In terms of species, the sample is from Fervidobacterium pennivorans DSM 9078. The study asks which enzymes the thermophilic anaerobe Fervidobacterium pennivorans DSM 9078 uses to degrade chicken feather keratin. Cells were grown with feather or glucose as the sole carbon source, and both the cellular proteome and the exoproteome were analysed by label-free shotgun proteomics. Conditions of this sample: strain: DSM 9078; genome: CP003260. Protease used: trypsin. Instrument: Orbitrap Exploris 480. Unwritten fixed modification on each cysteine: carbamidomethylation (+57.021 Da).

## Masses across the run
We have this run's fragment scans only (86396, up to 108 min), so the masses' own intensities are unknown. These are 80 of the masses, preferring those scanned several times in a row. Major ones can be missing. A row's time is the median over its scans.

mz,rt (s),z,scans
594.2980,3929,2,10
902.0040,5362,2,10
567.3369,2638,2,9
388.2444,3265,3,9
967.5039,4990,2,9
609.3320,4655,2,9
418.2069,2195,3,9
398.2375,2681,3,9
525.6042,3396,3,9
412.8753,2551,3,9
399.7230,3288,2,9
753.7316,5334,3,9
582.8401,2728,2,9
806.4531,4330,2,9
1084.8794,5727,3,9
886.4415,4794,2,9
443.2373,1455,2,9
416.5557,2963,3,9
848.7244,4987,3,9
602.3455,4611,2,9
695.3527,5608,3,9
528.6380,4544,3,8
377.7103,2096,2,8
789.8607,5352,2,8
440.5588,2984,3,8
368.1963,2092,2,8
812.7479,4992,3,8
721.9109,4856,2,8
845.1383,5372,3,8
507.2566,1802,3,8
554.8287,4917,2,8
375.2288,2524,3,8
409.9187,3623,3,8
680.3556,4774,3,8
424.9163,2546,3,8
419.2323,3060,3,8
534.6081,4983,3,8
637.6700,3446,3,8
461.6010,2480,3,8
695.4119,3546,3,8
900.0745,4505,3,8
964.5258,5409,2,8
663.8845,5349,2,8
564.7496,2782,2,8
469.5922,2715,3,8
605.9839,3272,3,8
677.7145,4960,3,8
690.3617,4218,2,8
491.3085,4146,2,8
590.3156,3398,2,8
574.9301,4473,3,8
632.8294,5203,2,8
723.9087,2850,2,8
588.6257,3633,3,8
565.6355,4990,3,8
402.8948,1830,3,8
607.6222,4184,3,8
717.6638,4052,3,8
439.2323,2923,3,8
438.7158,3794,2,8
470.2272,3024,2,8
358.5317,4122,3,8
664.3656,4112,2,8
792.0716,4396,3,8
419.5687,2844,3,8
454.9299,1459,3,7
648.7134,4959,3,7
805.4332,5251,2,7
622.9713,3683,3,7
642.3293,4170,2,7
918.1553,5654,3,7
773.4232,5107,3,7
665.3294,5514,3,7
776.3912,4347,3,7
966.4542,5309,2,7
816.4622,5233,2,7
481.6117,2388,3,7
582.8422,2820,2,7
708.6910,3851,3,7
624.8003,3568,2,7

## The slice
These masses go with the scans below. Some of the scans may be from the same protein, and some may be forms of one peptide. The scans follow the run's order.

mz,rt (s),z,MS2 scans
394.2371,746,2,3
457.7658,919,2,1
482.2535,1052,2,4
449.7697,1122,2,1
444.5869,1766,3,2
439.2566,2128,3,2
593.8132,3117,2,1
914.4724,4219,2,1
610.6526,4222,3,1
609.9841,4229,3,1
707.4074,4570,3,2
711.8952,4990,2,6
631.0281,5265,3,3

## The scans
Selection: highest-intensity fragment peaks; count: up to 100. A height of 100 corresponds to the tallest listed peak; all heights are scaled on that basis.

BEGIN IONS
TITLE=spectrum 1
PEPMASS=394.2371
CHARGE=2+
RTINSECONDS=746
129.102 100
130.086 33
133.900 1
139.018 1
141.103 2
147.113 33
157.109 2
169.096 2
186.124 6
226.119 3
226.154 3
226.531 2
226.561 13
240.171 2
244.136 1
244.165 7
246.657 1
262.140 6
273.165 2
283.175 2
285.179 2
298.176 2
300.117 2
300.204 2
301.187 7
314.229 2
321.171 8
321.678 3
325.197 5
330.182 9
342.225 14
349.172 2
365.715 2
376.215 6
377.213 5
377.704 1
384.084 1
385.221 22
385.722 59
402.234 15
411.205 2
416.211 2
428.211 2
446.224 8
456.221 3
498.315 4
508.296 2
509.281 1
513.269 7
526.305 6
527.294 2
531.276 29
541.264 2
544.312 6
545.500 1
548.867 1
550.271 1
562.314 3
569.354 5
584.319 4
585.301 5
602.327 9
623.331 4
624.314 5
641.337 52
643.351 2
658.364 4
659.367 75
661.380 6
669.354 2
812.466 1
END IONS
Annotated peaks:
- 147.113: y1 +K
- 244.165: y2 +P
- 301.187: y3 +G
- 402.234: y4 +T
- 531.276: y5 +E
- 659.367: y6 +K
- 544.312: b5
- 129.102: y1-H2O
- 130.086: y1-NH3
- 226.154: y2-H2O
- 283.175: y3-H2O
- 513.269: y5-H2O
- 321.678: y6-NH3^2+
- 240.171: b2-NH3
- 385.722: precursor-NH3^2+
- 416.211: internal KETG
Peptide call: KKETGPK [secure]

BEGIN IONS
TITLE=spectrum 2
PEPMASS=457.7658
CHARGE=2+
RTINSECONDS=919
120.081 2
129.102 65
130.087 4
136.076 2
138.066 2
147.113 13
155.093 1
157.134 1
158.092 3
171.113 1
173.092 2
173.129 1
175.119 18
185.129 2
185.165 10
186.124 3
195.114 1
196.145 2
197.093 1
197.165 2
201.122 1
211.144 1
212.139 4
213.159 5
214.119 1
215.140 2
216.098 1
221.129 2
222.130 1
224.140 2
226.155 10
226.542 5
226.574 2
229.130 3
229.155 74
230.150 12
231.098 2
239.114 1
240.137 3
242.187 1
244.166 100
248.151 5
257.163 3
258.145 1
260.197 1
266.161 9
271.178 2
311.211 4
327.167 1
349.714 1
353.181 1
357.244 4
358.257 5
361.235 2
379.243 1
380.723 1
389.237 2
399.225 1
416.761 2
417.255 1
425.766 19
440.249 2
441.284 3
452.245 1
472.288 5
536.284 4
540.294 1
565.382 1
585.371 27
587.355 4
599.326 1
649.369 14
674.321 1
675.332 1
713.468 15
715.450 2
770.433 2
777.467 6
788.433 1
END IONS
Annotated peaks:
- 175.119: y1 +R
- 536.284: y4 +TIM[Oxidation]
- 649.369: y5 +L
- 777.467: y6 +K
- 389.237: y6^2+
- 266.161: b2 +HK
- 379.243: b3 +L
- 158.092: y1-NH3
- 472.288: y4-CH4SO
- 585.371: y5-CH4SO
- 713.468: y6-CH4SO
- 380.723: y6-NH3^2+
- 248.151: b2-H2O
- 361.235: b3-H2O
- 425.766: precursor-CH4SO^2+
Peptide call: HKLTIM[Oxidation]R [favoured] or HKLTLM[Oxidation]R [outside chance]
Leucine and isoleucine cannot be told apart here.

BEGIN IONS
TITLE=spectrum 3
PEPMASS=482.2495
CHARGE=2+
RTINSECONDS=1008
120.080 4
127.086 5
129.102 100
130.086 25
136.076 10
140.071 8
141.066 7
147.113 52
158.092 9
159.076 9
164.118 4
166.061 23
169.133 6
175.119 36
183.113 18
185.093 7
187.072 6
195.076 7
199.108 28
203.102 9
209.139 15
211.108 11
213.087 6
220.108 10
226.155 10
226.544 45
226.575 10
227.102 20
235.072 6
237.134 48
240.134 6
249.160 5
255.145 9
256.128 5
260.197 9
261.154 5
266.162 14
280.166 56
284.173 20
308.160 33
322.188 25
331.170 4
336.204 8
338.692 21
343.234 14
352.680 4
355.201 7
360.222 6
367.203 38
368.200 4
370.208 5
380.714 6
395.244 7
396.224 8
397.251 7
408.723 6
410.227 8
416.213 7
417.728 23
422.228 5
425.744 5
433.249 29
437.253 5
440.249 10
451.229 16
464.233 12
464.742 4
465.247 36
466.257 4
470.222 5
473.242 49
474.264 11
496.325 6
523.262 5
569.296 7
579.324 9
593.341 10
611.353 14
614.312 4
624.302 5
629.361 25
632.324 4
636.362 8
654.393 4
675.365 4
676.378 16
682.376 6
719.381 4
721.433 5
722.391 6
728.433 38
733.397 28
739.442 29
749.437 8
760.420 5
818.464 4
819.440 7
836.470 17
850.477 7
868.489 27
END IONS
Annotated peaks:
- 175.119: y1 +R
- 322.188: y2 +F
- 451.229: y3 +E
- 579.324: y4 +K
- 676.378: y5 +P
- 338.692: y5^2+
- 733.397: y6 +G
- 367.203: y6^2+
- 417.728: y7^2+ +T
- 158.092: y1-NH3
- 408.723: y7-H2O^2+
- 213.087: b2-H2O
- 624.302: b6-H2O
- 203.102: a2
- 473.242: precursor-H2O^2+
- 256.128: internal TGP
- 120.080: Imm-F
Peptide call: ETGPKEFR [secure]

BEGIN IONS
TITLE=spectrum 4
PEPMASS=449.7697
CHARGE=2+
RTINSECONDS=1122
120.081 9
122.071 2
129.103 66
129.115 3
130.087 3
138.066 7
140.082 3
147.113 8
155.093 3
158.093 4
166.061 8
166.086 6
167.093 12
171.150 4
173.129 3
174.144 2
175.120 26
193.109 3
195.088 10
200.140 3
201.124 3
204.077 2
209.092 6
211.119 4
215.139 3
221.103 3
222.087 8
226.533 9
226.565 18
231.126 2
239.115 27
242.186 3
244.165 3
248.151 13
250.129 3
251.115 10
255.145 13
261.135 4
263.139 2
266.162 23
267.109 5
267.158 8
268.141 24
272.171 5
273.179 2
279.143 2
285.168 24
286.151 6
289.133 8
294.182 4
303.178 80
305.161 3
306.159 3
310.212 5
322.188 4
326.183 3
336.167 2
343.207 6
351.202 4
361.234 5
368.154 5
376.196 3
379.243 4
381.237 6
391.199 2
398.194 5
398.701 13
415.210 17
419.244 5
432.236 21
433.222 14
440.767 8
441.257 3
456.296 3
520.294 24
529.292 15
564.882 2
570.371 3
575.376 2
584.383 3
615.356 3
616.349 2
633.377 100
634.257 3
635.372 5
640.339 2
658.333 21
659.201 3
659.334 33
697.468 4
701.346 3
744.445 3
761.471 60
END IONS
Annotated peaks:
- 175.120: y1 +R
- 306.159: y2 +M
- 419.244: y3 +I
- 520.294: y4 +T
- 633.377: y5 +L
- 761.471: y6 +K
- 381.237: y6^2+
- 266.162: b2 +HK
- 379.243: b3 +L
- 158.093: y1-NH3
- 289.133: y2-NH3
- 616.349: y5-NH3
- 744.445: y6-NH3
- 248.151: b2-H2O
- 361.234: b3-H2O
- 440.767: precursor-H2O^2+
- 441.257: precursor-NH3^2+
- 129.115: Imm-R
Peptide call: HKLTIMR [probable] or HKLTLMR [outside chance]
Leucine and isoleucine cannot be told apart here.

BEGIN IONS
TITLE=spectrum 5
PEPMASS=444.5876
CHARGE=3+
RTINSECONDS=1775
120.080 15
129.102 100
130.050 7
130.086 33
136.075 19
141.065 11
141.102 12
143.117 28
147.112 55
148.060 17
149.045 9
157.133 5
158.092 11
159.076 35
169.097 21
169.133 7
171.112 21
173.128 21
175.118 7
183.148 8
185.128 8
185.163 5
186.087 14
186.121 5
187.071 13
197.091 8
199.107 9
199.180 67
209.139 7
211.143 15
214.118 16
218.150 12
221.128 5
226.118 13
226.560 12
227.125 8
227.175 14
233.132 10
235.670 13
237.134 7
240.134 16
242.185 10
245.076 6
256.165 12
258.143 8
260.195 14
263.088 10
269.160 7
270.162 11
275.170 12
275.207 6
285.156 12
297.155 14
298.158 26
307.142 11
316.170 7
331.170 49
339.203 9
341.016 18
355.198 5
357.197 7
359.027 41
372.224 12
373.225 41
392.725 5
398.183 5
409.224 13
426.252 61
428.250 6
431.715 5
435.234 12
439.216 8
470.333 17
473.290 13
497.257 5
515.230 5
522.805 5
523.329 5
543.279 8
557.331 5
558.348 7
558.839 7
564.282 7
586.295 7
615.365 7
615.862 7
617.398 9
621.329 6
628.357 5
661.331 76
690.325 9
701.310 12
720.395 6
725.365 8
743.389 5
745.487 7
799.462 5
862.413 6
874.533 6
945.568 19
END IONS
Annotated peaks:
- 147.112: y1 +K
- 260.195: y2 +I
- 470.333: y4 +PL
- 235.670: y4^2+
- 398.183: b3 +M[Oxidation]LH
- 497.257: b4 +V
- 725.365: b6 +VE
- 862.413: b7 +H
- 431.715: b7^2+
- 129.102: y1-H2O
- 130.086: y1-NH3
- 242.185: y2-H2O
- 233.132: a2
Peptide call: M[Oxidation]LHVVEHPLIK [probable]

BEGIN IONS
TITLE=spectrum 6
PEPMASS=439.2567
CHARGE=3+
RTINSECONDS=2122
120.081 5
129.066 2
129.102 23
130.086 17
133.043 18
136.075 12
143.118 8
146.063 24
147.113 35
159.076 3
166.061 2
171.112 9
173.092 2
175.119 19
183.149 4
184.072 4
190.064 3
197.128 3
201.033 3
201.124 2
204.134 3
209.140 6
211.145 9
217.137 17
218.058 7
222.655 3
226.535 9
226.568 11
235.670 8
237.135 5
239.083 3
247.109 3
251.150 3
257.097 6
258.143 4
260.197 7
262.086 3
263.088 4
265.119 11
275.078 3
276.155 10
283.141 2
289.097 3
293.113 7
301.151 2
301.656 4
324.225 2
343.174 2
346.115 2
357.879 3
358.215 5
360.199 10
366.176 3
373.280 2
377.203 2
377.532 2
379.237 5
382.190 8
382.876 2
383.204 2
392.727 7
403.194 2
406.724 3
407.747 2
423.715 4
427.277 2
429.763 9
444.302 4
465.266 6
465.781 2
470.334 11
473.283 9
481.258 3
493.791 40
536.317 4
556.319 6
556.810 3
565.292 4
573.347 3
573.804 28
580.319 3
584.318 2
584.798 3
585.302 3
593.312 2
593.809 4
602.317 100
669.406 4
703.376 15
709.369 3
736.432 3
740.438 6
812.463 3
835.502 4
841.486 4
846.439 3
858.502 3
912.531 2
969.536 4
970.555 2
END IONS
Against scan 5, this peptide measures about 15.99 Da lighter. Recurring here: scan 5's y1, y2, y4 and y4^2+. Moved by the same mass, divided by the ion's charge: that scan's b3 to 382.190, b4 to 481.258, b6 to 709.369, b7 to 846.439, b7^2+ to 423.715.
Annotated peaks:
- 147.113: y1 +K
- 260.197: y2 +I
- 373.280: y3 +L
- 470.334: y4 +P
- 235.670: y4^2+
- 736.432: y6 +EH
- 835.502: y7 +V
- 536.317: y9^2+ +HV
- 357.879: y9^3+
- 382.190: b3 +MLH
- 481.258: b4 +V
- 580.319: b5 +V
- 709.369: b6 +E
- 846.439: b7 +H
- 423.715: b7^2+
- 129.102: y1-H2O
- 130.086: y1-NH3
- 217.137: a2
Peptide call: MLHVVEHPLIK [secure]

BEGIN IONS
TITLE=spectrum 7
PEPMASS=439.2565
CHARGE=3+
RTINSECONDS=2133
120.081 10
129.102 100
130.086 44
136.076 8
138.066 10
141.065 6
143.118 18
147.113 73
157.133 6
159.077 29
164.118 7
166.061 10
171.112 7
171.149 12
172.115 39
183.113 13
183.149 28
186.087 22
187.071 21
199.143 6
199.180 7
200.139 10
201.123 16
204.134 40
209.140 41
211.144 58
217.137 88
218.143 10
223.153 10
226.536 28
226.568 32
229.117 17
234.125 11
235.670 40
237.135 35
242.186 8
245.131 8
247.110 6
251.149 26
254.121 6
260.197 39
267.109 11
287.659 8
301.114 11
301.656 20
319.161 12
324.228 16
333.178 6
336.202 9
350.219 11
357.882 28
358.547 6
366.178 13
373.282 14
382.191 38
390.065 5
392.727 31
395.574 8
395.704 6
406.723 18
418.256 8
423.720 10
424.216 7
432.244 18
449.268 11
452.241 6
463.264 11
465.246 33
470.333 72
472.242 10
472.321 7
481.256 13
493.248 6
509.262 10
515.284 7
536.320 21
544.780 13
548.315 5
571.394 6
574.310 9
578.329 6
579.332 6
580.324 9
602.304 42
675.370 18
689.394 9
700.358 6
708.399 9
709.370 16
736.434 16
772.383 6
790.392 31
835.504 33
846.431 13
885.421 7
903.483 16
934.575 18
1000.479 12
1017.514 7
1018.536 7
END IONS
The same precursor as scan 6 and at about the same time. Shared peaks include that scan's y2, y3, y4, y4^2+, y6, y7, y9^2+ and y9^3+.
Annotated peaks:
- 147.113: y1 +K
- 260.197: y2 +I
- 373.282: y3 +L
- 470.333: y4 +P
- 235.670: y4^2+
- 736.434: y6 +EH
- 835.504: y7 +V
- 418.256: y7^2+
- 934.575: y8 +V
- 536.320: y9^2+ +H
- 357.882: y9^3+
- 395.574: y10^3+ +L
- 245.131: b2 +ML
- 382.191: b3 +H
- 481.256: b4 +V
- 580.324: b5 +V
- 709.370: b6 +E
- 846.431: b7 +H
- 423.720: b7^2+
- 472.242: b8^2+ +P
- 129.102: y1-H2O
- 130.086: y1-NH3
- 242.186: y2-H2O
- 217.137: a2
- 324.228: internal PLI
- 336.202: internal HVV
- 350.219: internal LHV
- 366.178: internal VEH
- 465.246: internal HVVE
Peptide call: MLHVVEHPLIK [secure]
Likely co-fragmented peptide: IDANLDDKIDGK, 3+, precursor 439.56. Ions: y2 204.134, b2 229.117, y3 319.161, y4 432.244, y6 675.370, y7 790.392, y8 903.483, y9 1017.514

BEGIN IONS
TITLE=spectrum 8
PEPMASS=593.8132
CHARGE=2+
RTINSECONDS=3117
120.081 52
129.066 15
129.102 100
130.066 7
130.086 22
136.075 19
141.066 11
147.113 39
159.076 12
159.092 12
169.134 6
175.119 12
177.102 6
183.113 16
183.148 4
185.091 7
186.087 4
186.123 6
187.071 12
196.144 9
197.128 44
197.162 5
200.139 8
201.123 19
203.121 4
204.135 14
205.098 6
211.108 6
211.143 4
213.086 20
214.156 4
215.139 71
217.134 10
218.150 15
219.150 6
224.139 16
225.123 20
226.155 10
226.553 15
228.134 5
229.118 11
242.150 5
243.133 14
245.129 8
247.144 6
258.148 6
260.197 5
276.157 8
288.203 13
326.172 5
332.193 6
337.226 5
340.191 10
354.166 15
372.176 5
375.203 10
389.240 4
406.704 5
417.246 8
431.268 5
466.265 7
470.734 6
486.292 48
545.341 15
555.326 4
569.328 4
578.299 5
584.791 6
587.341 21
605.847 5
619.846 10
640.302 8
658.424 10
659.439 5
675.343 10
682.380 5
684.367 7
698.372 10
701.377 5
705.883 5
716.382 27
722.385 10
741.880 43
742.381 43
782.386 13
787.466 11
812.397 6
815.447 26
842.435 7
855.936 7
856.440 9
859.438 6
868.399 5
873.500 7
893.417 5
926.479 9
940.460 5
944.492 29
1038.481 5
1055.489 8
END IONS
Annotated peaks:
- 147.113: y1 +K
- 276.157: y2 +E
- 389.240: y3 +L
- 486.292: y4 +P
- 587.341: y5 +T
- 716.382: y6 +E
- 815.447: y7 +V
- 944.492: y8 +E
- 243.133: b2 +EI
- 372.176: b3 +E
- 129.102: y1-H2O
- 130.086: y1-NH3
- 258.148: y2-H2O
- 569.328: y5-H2O
- 698.372: y6-H2O
- 926.479: y8-H2O
- 225.123: b2-H2O
- 354.166: b3-H2O
- 215.139: a2
Peptide call: EIEVETPLEK [secure]

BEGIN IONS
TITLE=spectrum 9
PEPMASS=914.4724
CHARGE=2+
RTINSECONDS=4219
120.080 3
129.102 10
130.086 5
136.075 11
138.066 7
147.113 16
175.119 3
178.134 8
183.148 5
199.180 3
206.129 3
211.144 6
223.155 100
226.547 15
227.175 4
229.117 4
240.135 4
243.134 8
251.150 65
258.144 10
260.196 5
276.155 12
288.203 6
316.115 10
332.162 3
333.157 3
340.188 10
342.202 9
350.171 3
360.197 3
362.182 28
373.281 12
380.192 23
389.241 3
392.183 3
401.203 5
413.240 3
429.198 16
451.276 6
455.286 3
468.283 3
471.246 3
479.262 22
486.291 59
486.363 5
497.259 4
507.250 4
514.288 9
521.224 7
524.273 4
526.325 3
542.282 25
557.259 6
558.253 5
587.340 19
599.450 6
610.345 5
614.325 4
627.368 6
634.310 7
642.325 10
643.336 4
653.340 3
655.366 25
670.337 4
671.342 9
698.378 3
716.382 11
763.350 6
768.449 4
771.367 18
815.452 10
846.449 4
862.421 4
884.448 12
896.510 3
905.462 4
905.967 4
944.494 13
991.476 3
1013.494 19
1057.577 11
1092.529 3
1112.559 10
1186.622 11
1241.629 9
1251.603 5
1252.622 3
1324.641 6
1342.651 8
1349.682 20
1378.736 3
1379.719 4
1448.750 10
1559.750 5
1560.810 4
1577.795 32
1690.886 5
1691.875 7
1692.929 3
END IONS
Compared with scan 8, this peptide measures about 641.32 Da heavier. Recurring here: scan 8's y1, y2, y3, y4, y5, y6, y7 and y8. Moved by the same mass: scan 8's b2 to 884.448 (b7 here), b3 to 1013.494 (b8 here).
Annotated peaks:
- 147.113: y1 +K
- 276.155: y2 +E
- 389.241: y3 +L
- 486.291: y4 +P
- 587.340: y5 +T
- 716.382: y6 +E
- 815.452: y7 +V
- 944.494: y8 +E
- 1057.577: y9 +I
- 1186.622: y10 +E
- 1349.682: y11 +Y
- 1448.750: y12 +V
- 1577.795: y13 +E
- 1690.886: y14 +I
- 251.150: b2 +HI
- 380.192: b3 +E
- 479.262: b4 +V
- 642.325: b5 +Y
- 771.367: b6 +E
- 884.448: b7 +I
- 1013.494: b8 +E
- 507.250: b8^2+
- 1112.559: b9 +V
- 1342.651: b11 +ET
- 129.102: y1-H2O
- 130.086: y1-NH3
- 258.144: y2-H2O
- 468.283: y4-H2O
- 698.378: y6-H2O
- 362.182: b3-H2O
- 1324.641: b11-H2O
- 223.155: a2
- 614.325: a5
- 905.462: precursor-H2O^2+
- 905.967: precursor-NH3^2+
- 183.148: internal PL-CO
- 211.144: internal PL
- 229.117: internal EV
- 243.134: internal IE
- 340.188: internal PLE
- 342.202: internal IEV
- 392.183: internal EVY
- 471.246: internal EIEV
- 521.224: internal EVYE
- 136.075: Imm-Y
- 1691.875: y14 13C
Peptide call: HIEVYEIEVETPLEK [secure]

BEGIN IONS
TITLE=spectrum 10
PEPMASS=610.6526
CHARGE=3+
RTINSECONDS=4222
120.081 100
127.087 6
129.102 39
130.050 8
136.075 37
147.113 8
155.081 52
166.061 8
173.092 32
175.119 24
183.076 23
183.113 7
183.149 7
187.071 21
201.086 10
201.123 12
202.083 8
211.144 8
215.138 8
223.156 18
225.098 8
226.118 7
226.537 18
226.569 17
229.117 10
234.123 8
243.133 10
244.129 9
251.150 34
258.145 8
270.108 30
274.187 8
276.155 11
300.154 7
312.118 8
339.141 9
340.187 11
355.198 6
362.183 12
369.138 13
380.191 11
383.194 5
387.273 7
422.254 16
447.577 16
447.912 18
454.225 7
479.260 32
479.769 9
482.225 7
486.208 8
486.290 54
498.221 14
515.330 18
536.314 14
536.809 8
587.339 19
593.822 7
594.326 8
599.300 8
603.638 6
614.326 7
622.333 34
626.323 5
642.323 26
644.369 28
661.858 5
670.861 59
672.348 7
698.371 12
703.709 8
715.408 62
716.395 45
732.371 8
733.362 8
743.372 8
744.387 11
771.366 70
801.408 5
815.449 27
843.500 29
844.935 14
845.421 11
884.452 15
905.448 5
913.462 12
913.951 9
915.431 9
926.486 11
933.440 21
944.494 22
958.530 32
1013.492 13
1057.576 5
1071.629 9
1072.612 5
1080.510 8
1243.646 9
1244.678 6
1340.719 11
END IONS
Annotated peaks:
- 147.113: y1 +K
- 276.155: y2 +E
- 486.290: y4 +PL
- 587.339: y5 +T
- 815.449: y7 +VE
- 944.494: y8 +E
- 1057.576: y9 +I
- 251.150: b2 +HI
- 380.191: b3 +E
- 479.260: b4 +V
- 642.323: b5 +Y
- 771.366: b6 +E
- 884.452: b7 +I
- 1013.492: b8 +E
- 129.102: y1-H2O
- 258.145: y2-H2O
- 698.371: y6-H2O
- 926.486: y8-H2O
- 362.183: b3-H2O
- 223.156: a2
- 614.326: a5
- 743.372: a6
- 340.187: internal PLE
- 136.075: Imm-Y
Peptide call: HIEVYEIEVETPLEK via the M+2 peak [secure]

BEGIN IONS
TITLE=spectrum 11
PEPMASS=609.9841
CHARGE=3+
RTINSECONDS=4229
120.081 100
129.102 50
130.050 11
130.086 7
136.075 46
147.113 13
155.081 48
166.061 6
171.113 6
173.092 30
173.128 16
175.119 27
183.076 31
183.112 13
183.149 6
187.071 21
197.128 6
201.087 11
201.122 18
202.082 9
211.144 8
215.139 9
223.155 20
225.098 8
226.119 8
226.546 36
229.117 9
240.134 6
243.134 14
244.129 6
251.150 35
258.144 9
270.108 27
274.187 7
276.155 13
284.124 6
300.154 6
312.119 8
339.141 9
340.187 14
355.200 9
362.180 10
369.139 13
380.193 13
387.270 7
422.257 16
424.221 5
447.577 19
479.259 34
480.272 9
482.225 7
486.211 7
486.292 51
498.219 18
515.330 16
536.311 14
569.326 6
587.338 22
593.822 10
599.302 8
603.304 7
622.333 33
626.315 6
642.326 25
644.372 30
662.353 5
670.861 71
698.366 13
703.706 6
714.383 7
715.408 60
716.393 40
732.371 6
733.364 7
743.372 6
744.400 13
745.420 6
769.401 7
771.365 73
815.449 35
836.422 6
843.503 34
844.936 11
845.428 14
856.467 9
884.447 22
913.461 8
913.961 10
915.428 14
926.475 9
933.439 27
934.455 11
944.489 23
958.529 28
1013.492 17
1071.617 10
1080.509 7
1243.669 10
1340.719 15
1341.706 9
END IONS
Same neutral mass as scan 9, at another charge and at about the same time. Shared peaks include scan 9's b7, b8, y1, y2, y4, y5, y7 and y8.
Annotated peaks:
- 147.113: y1 +K
- 276.155: y2 +E
- 486.292: y4 +PL
- 587.338: y5 +T
- 815.449: y7 +VE
- 944.489: y8 +E
- 251.150: b2 +HI
- 380.193: b3 +E
- 479.259: b4 +V
- 240.134: b4^2+
- 642.326: b5 +Y
- 771.365: b6 +E
- 884.447: b7 +I
- 1013.492: b8 +E
- 129.102: y1-H2O
- 130.086: y1-NH3
- 258.144: y2-H2O
- 569.326: y5-H2O
- 698.366: y6-H2O
- 926.475: y8-H2O
- 362.180: b3-H2O
- 223.155: a2
- 743.372: a6
- 340.187: internal PLE
- 136.075: Imm-Y
Peptide call: HIEVYEIEVETPLEK [secure]

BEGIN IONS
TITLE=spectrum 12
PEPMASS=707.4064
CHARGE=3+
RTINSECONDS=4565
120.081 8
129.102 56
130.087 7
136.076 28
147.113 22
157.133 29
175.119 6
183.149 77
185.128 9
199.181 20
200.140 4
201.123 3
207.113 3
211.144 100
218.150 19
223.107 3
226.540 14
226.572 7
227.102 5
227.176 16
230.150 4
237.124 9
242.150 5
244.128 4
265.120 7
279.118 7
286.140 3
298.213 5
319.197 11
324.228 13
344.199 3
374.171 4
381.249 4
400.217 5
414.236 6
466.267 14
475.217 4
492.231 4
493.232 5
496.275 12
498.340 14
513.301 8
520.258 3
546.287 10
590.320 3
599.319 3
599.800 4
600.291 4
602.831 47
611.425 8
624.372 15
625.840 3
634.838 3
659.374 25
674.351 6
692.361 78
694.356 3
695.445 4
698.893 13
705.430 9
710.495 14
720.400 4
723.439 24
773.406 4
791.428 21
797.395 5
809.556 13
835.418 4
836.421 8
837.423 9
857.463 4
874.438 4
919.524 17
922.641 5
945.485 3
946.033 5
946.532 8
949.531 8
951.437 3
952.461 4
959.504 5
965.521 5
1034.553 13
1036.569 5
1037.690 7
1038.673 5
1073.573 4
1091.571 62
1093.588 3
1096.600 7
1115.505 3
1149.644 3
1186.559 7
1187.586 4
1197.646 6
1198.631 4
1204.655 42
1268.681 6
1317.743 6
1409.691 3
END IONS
Annotated peaks:
- 175.119: y1 +R
- 498.340: y4 +PIL
- 611.425: y5 +I
- 710.495: y6 +V
- 809.556: y7 +V
- 922.641: y8 +I
- 1037.690: y9 +D
- 946.033: y16^2+
- 230.150: b2 +TK
- 599.800: b10^2+
- 136.076: Imm-Y
- 946.532: y16^2+ 13C
Peptide call: TKGYYINDKDIVVIPILR [probable]

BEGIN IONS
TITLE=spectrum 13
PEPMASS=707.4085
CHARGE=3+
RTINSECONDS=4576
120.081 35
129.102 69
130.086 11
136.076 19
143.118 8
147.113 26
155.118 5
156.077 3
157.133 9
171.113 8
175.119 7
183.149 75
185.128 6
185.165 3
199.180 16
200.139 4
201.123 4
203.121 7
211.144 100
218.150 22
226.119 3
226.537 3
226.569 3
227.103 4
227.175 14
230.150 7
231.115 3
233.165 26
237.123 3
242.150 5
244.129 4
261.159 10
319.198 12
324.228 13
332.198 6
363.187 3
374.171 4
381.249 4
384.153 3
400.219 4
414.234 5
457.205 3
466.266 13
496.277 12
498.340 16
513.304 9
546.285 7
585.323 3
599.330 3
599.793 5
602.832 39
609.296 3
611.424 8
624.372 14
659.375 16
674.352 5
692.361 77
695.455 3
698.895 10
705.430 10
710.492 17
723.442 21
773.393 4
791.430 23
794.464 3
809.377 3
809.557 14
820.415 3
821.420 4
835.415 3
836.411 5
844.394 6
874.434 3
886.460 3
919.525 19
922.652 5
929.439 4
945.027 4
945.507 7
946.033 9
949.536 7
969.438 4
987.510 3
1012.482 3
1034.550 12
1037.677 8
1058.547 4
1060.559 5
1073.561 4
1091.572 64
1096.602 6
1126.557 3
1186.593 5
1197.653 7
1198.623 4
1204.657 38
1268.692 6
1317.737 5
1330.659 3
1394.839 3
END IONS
The same precursor as scan 12 and at about the same time. Shared peaks include scan 12's y1, y4, y5, y6, y7, y8, y9 and y16^2+.
Annotated peaks:
- 175.119: y1 +R
- 498.340: y4 +PIL
- 611.424: y5 +I
- 710.492: y6 +V
- 809.557: y7 +V
- 922.652: y8 +I
- 1037.677: y9 +D
- 1394.839: y12 +NDK
- 946.033: y16^2+
- 230.150: b2 +TK
- 599.793: b10^2+
- 136.076: Imm-Y
Peptide call: TKGYYINDKDIVVIPILR [probable]

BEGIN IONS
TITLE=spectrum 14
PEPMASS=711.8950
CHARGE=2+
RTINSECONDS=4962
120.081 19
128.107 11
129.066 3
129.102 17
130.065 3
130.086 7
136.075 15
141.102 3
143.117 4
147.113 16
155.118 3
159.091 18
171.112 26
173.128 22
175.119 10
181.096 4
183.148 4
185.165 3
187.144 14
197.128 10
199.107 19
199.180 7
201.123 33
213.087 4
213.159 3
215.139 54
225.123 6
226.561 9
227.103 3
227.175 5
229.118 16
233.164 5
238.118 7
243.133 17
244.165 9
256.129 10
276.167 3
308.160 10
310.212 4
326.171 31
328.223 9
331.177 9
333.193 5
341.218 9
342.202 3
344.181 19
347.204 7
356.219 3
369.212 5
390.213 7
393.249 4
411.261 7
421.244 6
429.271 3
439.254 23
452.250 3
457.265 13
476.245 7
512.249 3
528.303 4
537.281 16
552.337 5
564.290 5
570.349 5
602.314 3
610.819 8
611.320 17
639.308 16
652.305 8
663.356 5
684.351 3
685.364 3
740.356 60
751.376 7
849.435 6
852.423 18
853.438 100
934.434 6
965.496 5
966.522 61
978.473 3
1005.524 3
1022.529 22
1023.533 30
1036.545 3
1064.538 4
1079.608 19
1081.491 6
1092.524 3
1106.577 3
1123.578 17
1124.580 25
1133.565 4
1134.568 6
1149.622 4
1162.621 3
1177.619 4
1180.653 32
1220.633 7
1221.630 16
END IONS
Annotated peaks:
- 175.119: y1 +R
- 276.167: y2 +T
- 347.204: y3 +A
- 476.245: y4 +E
- 639.308: y5 +Y
- 740.356: y6 +T
- 853.438: y7 +I
- 966.522: y8 +L
- 1079.608: y9 +L
- 1180.653: y10 +T
- 243.133: b2 +EI
- 344.181: b3 +T
- 457.265: b4 +L
- 570.349: b5 +L
- 225.123: b2-H2O
- 326.171: b3-H2O
- 439.254: b4-H2O
- 552.337: b5-H2O
- 215.139: a2
- 429.271: a4
- 199.180: internal LL-CO
- 227.175: internal LL
- 310.212: internal ITL-H2O
- 328.223: internal ITL
- 136.075: Imm-Y
Peptide call: EITLLITYEATR [secure]

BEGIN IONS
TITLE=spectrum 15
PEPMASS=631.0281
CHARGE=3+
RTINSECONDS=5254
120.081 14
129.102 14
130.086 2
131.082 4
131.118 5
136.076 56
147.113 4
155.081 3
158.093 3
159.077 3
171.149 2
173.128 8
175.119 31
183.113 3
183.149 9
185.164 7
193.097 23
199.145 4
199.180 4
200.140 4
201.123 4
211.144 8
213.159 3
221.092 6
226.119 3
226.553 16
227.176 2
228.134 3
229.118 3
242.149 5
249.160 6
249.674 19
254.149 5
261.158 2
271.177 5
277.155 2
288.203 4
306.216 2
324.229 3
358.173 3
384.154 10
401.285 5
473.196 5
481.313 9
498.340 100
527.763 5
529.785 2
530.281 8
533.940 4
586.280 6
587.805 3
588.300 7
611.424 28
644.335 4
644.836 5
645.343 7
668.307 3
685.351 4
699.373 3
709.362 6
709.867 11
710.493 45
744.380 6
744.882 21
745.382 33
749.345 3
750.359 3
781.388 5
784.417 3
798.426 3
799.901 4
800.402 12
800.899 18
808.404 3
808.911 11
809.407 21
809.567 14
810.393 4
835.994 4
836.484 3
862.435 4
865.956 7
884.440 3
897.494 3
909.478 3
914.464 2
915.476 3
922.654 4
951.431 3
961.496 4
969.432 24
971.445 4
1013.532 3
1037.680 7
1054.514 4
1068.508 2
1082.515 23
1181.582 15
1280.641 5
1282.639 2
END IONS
Against scan 12, the neutral mass is about 229.13 Da lighter. Recurring here: scan 12's y1, y4, y5, y6, y7 and y9.
Annotated peaks:
- 175.119: y1 +R
- 288.203: y2 +L
- 401.285: y3 +I
- 498.340: y4 +P
- 249.674: y4^2+
- 611.424: y5 +I
- 306.216: y5^2+
- 710.493: y6 +V
- 809.567: y7 +V
- 1037.680: y9 +DI
- 835.994: y14^2+
- 221.092: b2 +GY
- 384.154: b3 +Y
- 969.432: b8
- 1082.515: b9 +I
- 1181.582: b10 +V
- 1280.641: b11 +V
- 158.093: y1-NH3
- 271.177: y2-NH3
- 481.313: y4-NH3
- 193.097: a2
- 1054.514: a9
- 171.149: internal VV-CO
- 183.149: internal IP-CO
- 185.164: internal IV-CO
- 199.145: internal VV
- 199.180: internal IL-CO
- 200.140: internal IN-CO
- 201.123: internal DI-CO
- 211.144: internal IP
- 213.159: internal IV
- 227.176: internal IL
- 228.134: internal IN
- 229.118: internal DI
- 249.160: internal YI-CO
- 277.155: internal YI
- 324.229: internal IPI
- 358.173: internal NDK
- 473.196: internal NDKD
- 136.076: Imm-Y
Peptide call: GYYINDKDIVVIPILR [secure]

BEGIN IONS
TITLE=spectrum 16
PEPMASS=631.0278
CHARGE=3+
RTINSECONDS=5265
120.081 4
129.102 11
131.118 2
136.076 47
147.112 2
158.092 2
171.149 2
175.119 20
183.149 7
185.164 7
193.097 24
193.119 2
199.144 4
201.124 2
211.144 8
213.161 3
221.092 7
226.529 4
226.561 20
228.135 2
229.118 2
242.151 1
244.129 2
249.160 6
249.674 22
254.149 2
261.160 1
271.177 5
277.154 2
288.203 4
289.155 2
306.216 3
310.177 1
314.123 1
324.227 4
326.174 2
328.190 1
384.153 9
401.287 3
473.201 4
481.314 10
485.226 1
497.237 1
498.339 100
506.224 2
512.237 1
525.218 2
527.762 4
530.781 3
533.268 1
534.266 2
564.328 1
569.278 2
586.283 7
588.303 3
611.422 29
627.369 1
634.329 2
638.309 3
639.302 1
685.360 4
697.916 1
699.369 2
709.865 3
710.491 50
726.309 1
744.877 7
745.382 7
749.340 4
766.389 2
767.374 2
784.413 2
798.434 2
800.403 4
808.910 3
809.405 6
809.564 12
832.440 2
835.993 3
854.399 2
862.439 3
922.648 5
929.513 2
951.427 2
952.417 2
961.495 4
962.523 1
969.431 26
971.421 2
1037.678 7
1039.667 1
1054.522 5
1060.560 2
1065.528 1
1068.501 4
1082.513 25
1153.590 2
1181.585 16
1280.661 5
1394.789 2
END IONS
Same precursor as scan 15 and at about the same time. Shared peaks include scan 15's y4, y4^2+, y5, y5^2+, y6, y7, y9 and y14^2+.
Annotated peaks:
- 175.119: y1 +R
- 288.203: y2 +L
- 401.287: y3 +I
- 498.339: y4 +P
- 249.674: y4^2+
- 611.422: y5 +I
- 306.216: y5^2+
- 710.491: y6 +V
- 809.564: y7 +V
- 922.648: y8 +I
- 1037.678: y9 +D
- 697.916: y12^2+ +NDK
- 835.993: y14^2+ +YI
- 221.092: b2 +GY
- 384.153: b3 +Y
- 497.237: b4 +I
- 726.309: b6 +ND
- 854.399: b7 +K
- 969.431: b8 +D
- 1082.513: b9 +I
- 1181.585: b10 +V
- 1280.661: b11 +V
- 158.092: y1-NH3
- 271.177: y2-NH3
- 481.314: y4-NH3
- 951.427: b8-H2O
- 193.097: a2
- 1054.522: a9
- 1153.590: a10
- 171.149: internal VV-CO
- 183.149: internal IP-CO
- 185.164: internal IV-CO
- 199.144: internal VV
- 201.124: internal DI-CO
- 211.144: internal IP
- 213.161: internal IV
- 228.135: internal IN
- 229.118: internal DI
- 244.129: internal DK
- 249.160: internal YI-CO
- 277.154: internal YI
- 324.227: internal IPI
- 473.201: internal NDKD
- 506.224: internal YIND
- 136.076: Imm-Y
Peptide call: GYYINDKDIVVIPILR [secure]

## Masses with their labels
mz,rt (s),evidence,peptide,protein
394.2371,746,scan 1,KKETGPK,upp
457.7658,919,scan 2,HKLTIM[Oxidation]R (I or L uncertain),upp
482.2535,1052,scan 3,ETGPKEFR,upp
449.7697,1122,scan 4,HKLTIMR,upp
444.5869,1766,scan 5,M[Oxidation]LHVVEHPLIK,upp
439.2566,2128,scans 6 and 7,MLHVVEHPLIK,upp
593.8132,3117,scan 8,EIEVETPLEK,upp
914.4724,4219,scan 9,HIEVYEIEVETPLEK,upp
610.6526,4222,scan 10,HIEVYEIEVETPLEK via the M+2 peak,upp
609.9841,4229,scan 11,HIEVYEIEVETPLEK,upp
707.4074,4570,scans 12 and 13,TKGYYINDKDIVVIPILR,upp
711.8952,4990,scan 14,EITLLITYEATR,upp
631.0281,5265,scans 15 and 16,GYYINDKDIVVIPILR,upp

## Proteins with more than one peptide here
- Scans 1, 2, 3, 4, 5, 6, 7, 8, 9, 10, 11, 12, 13, 14, 15 and 16: 9 peptides of Uracil phosphoribosyltransferase (upp, H9UBJ5). These scans cover residues 1-28 and 33-77 of its 207 residues.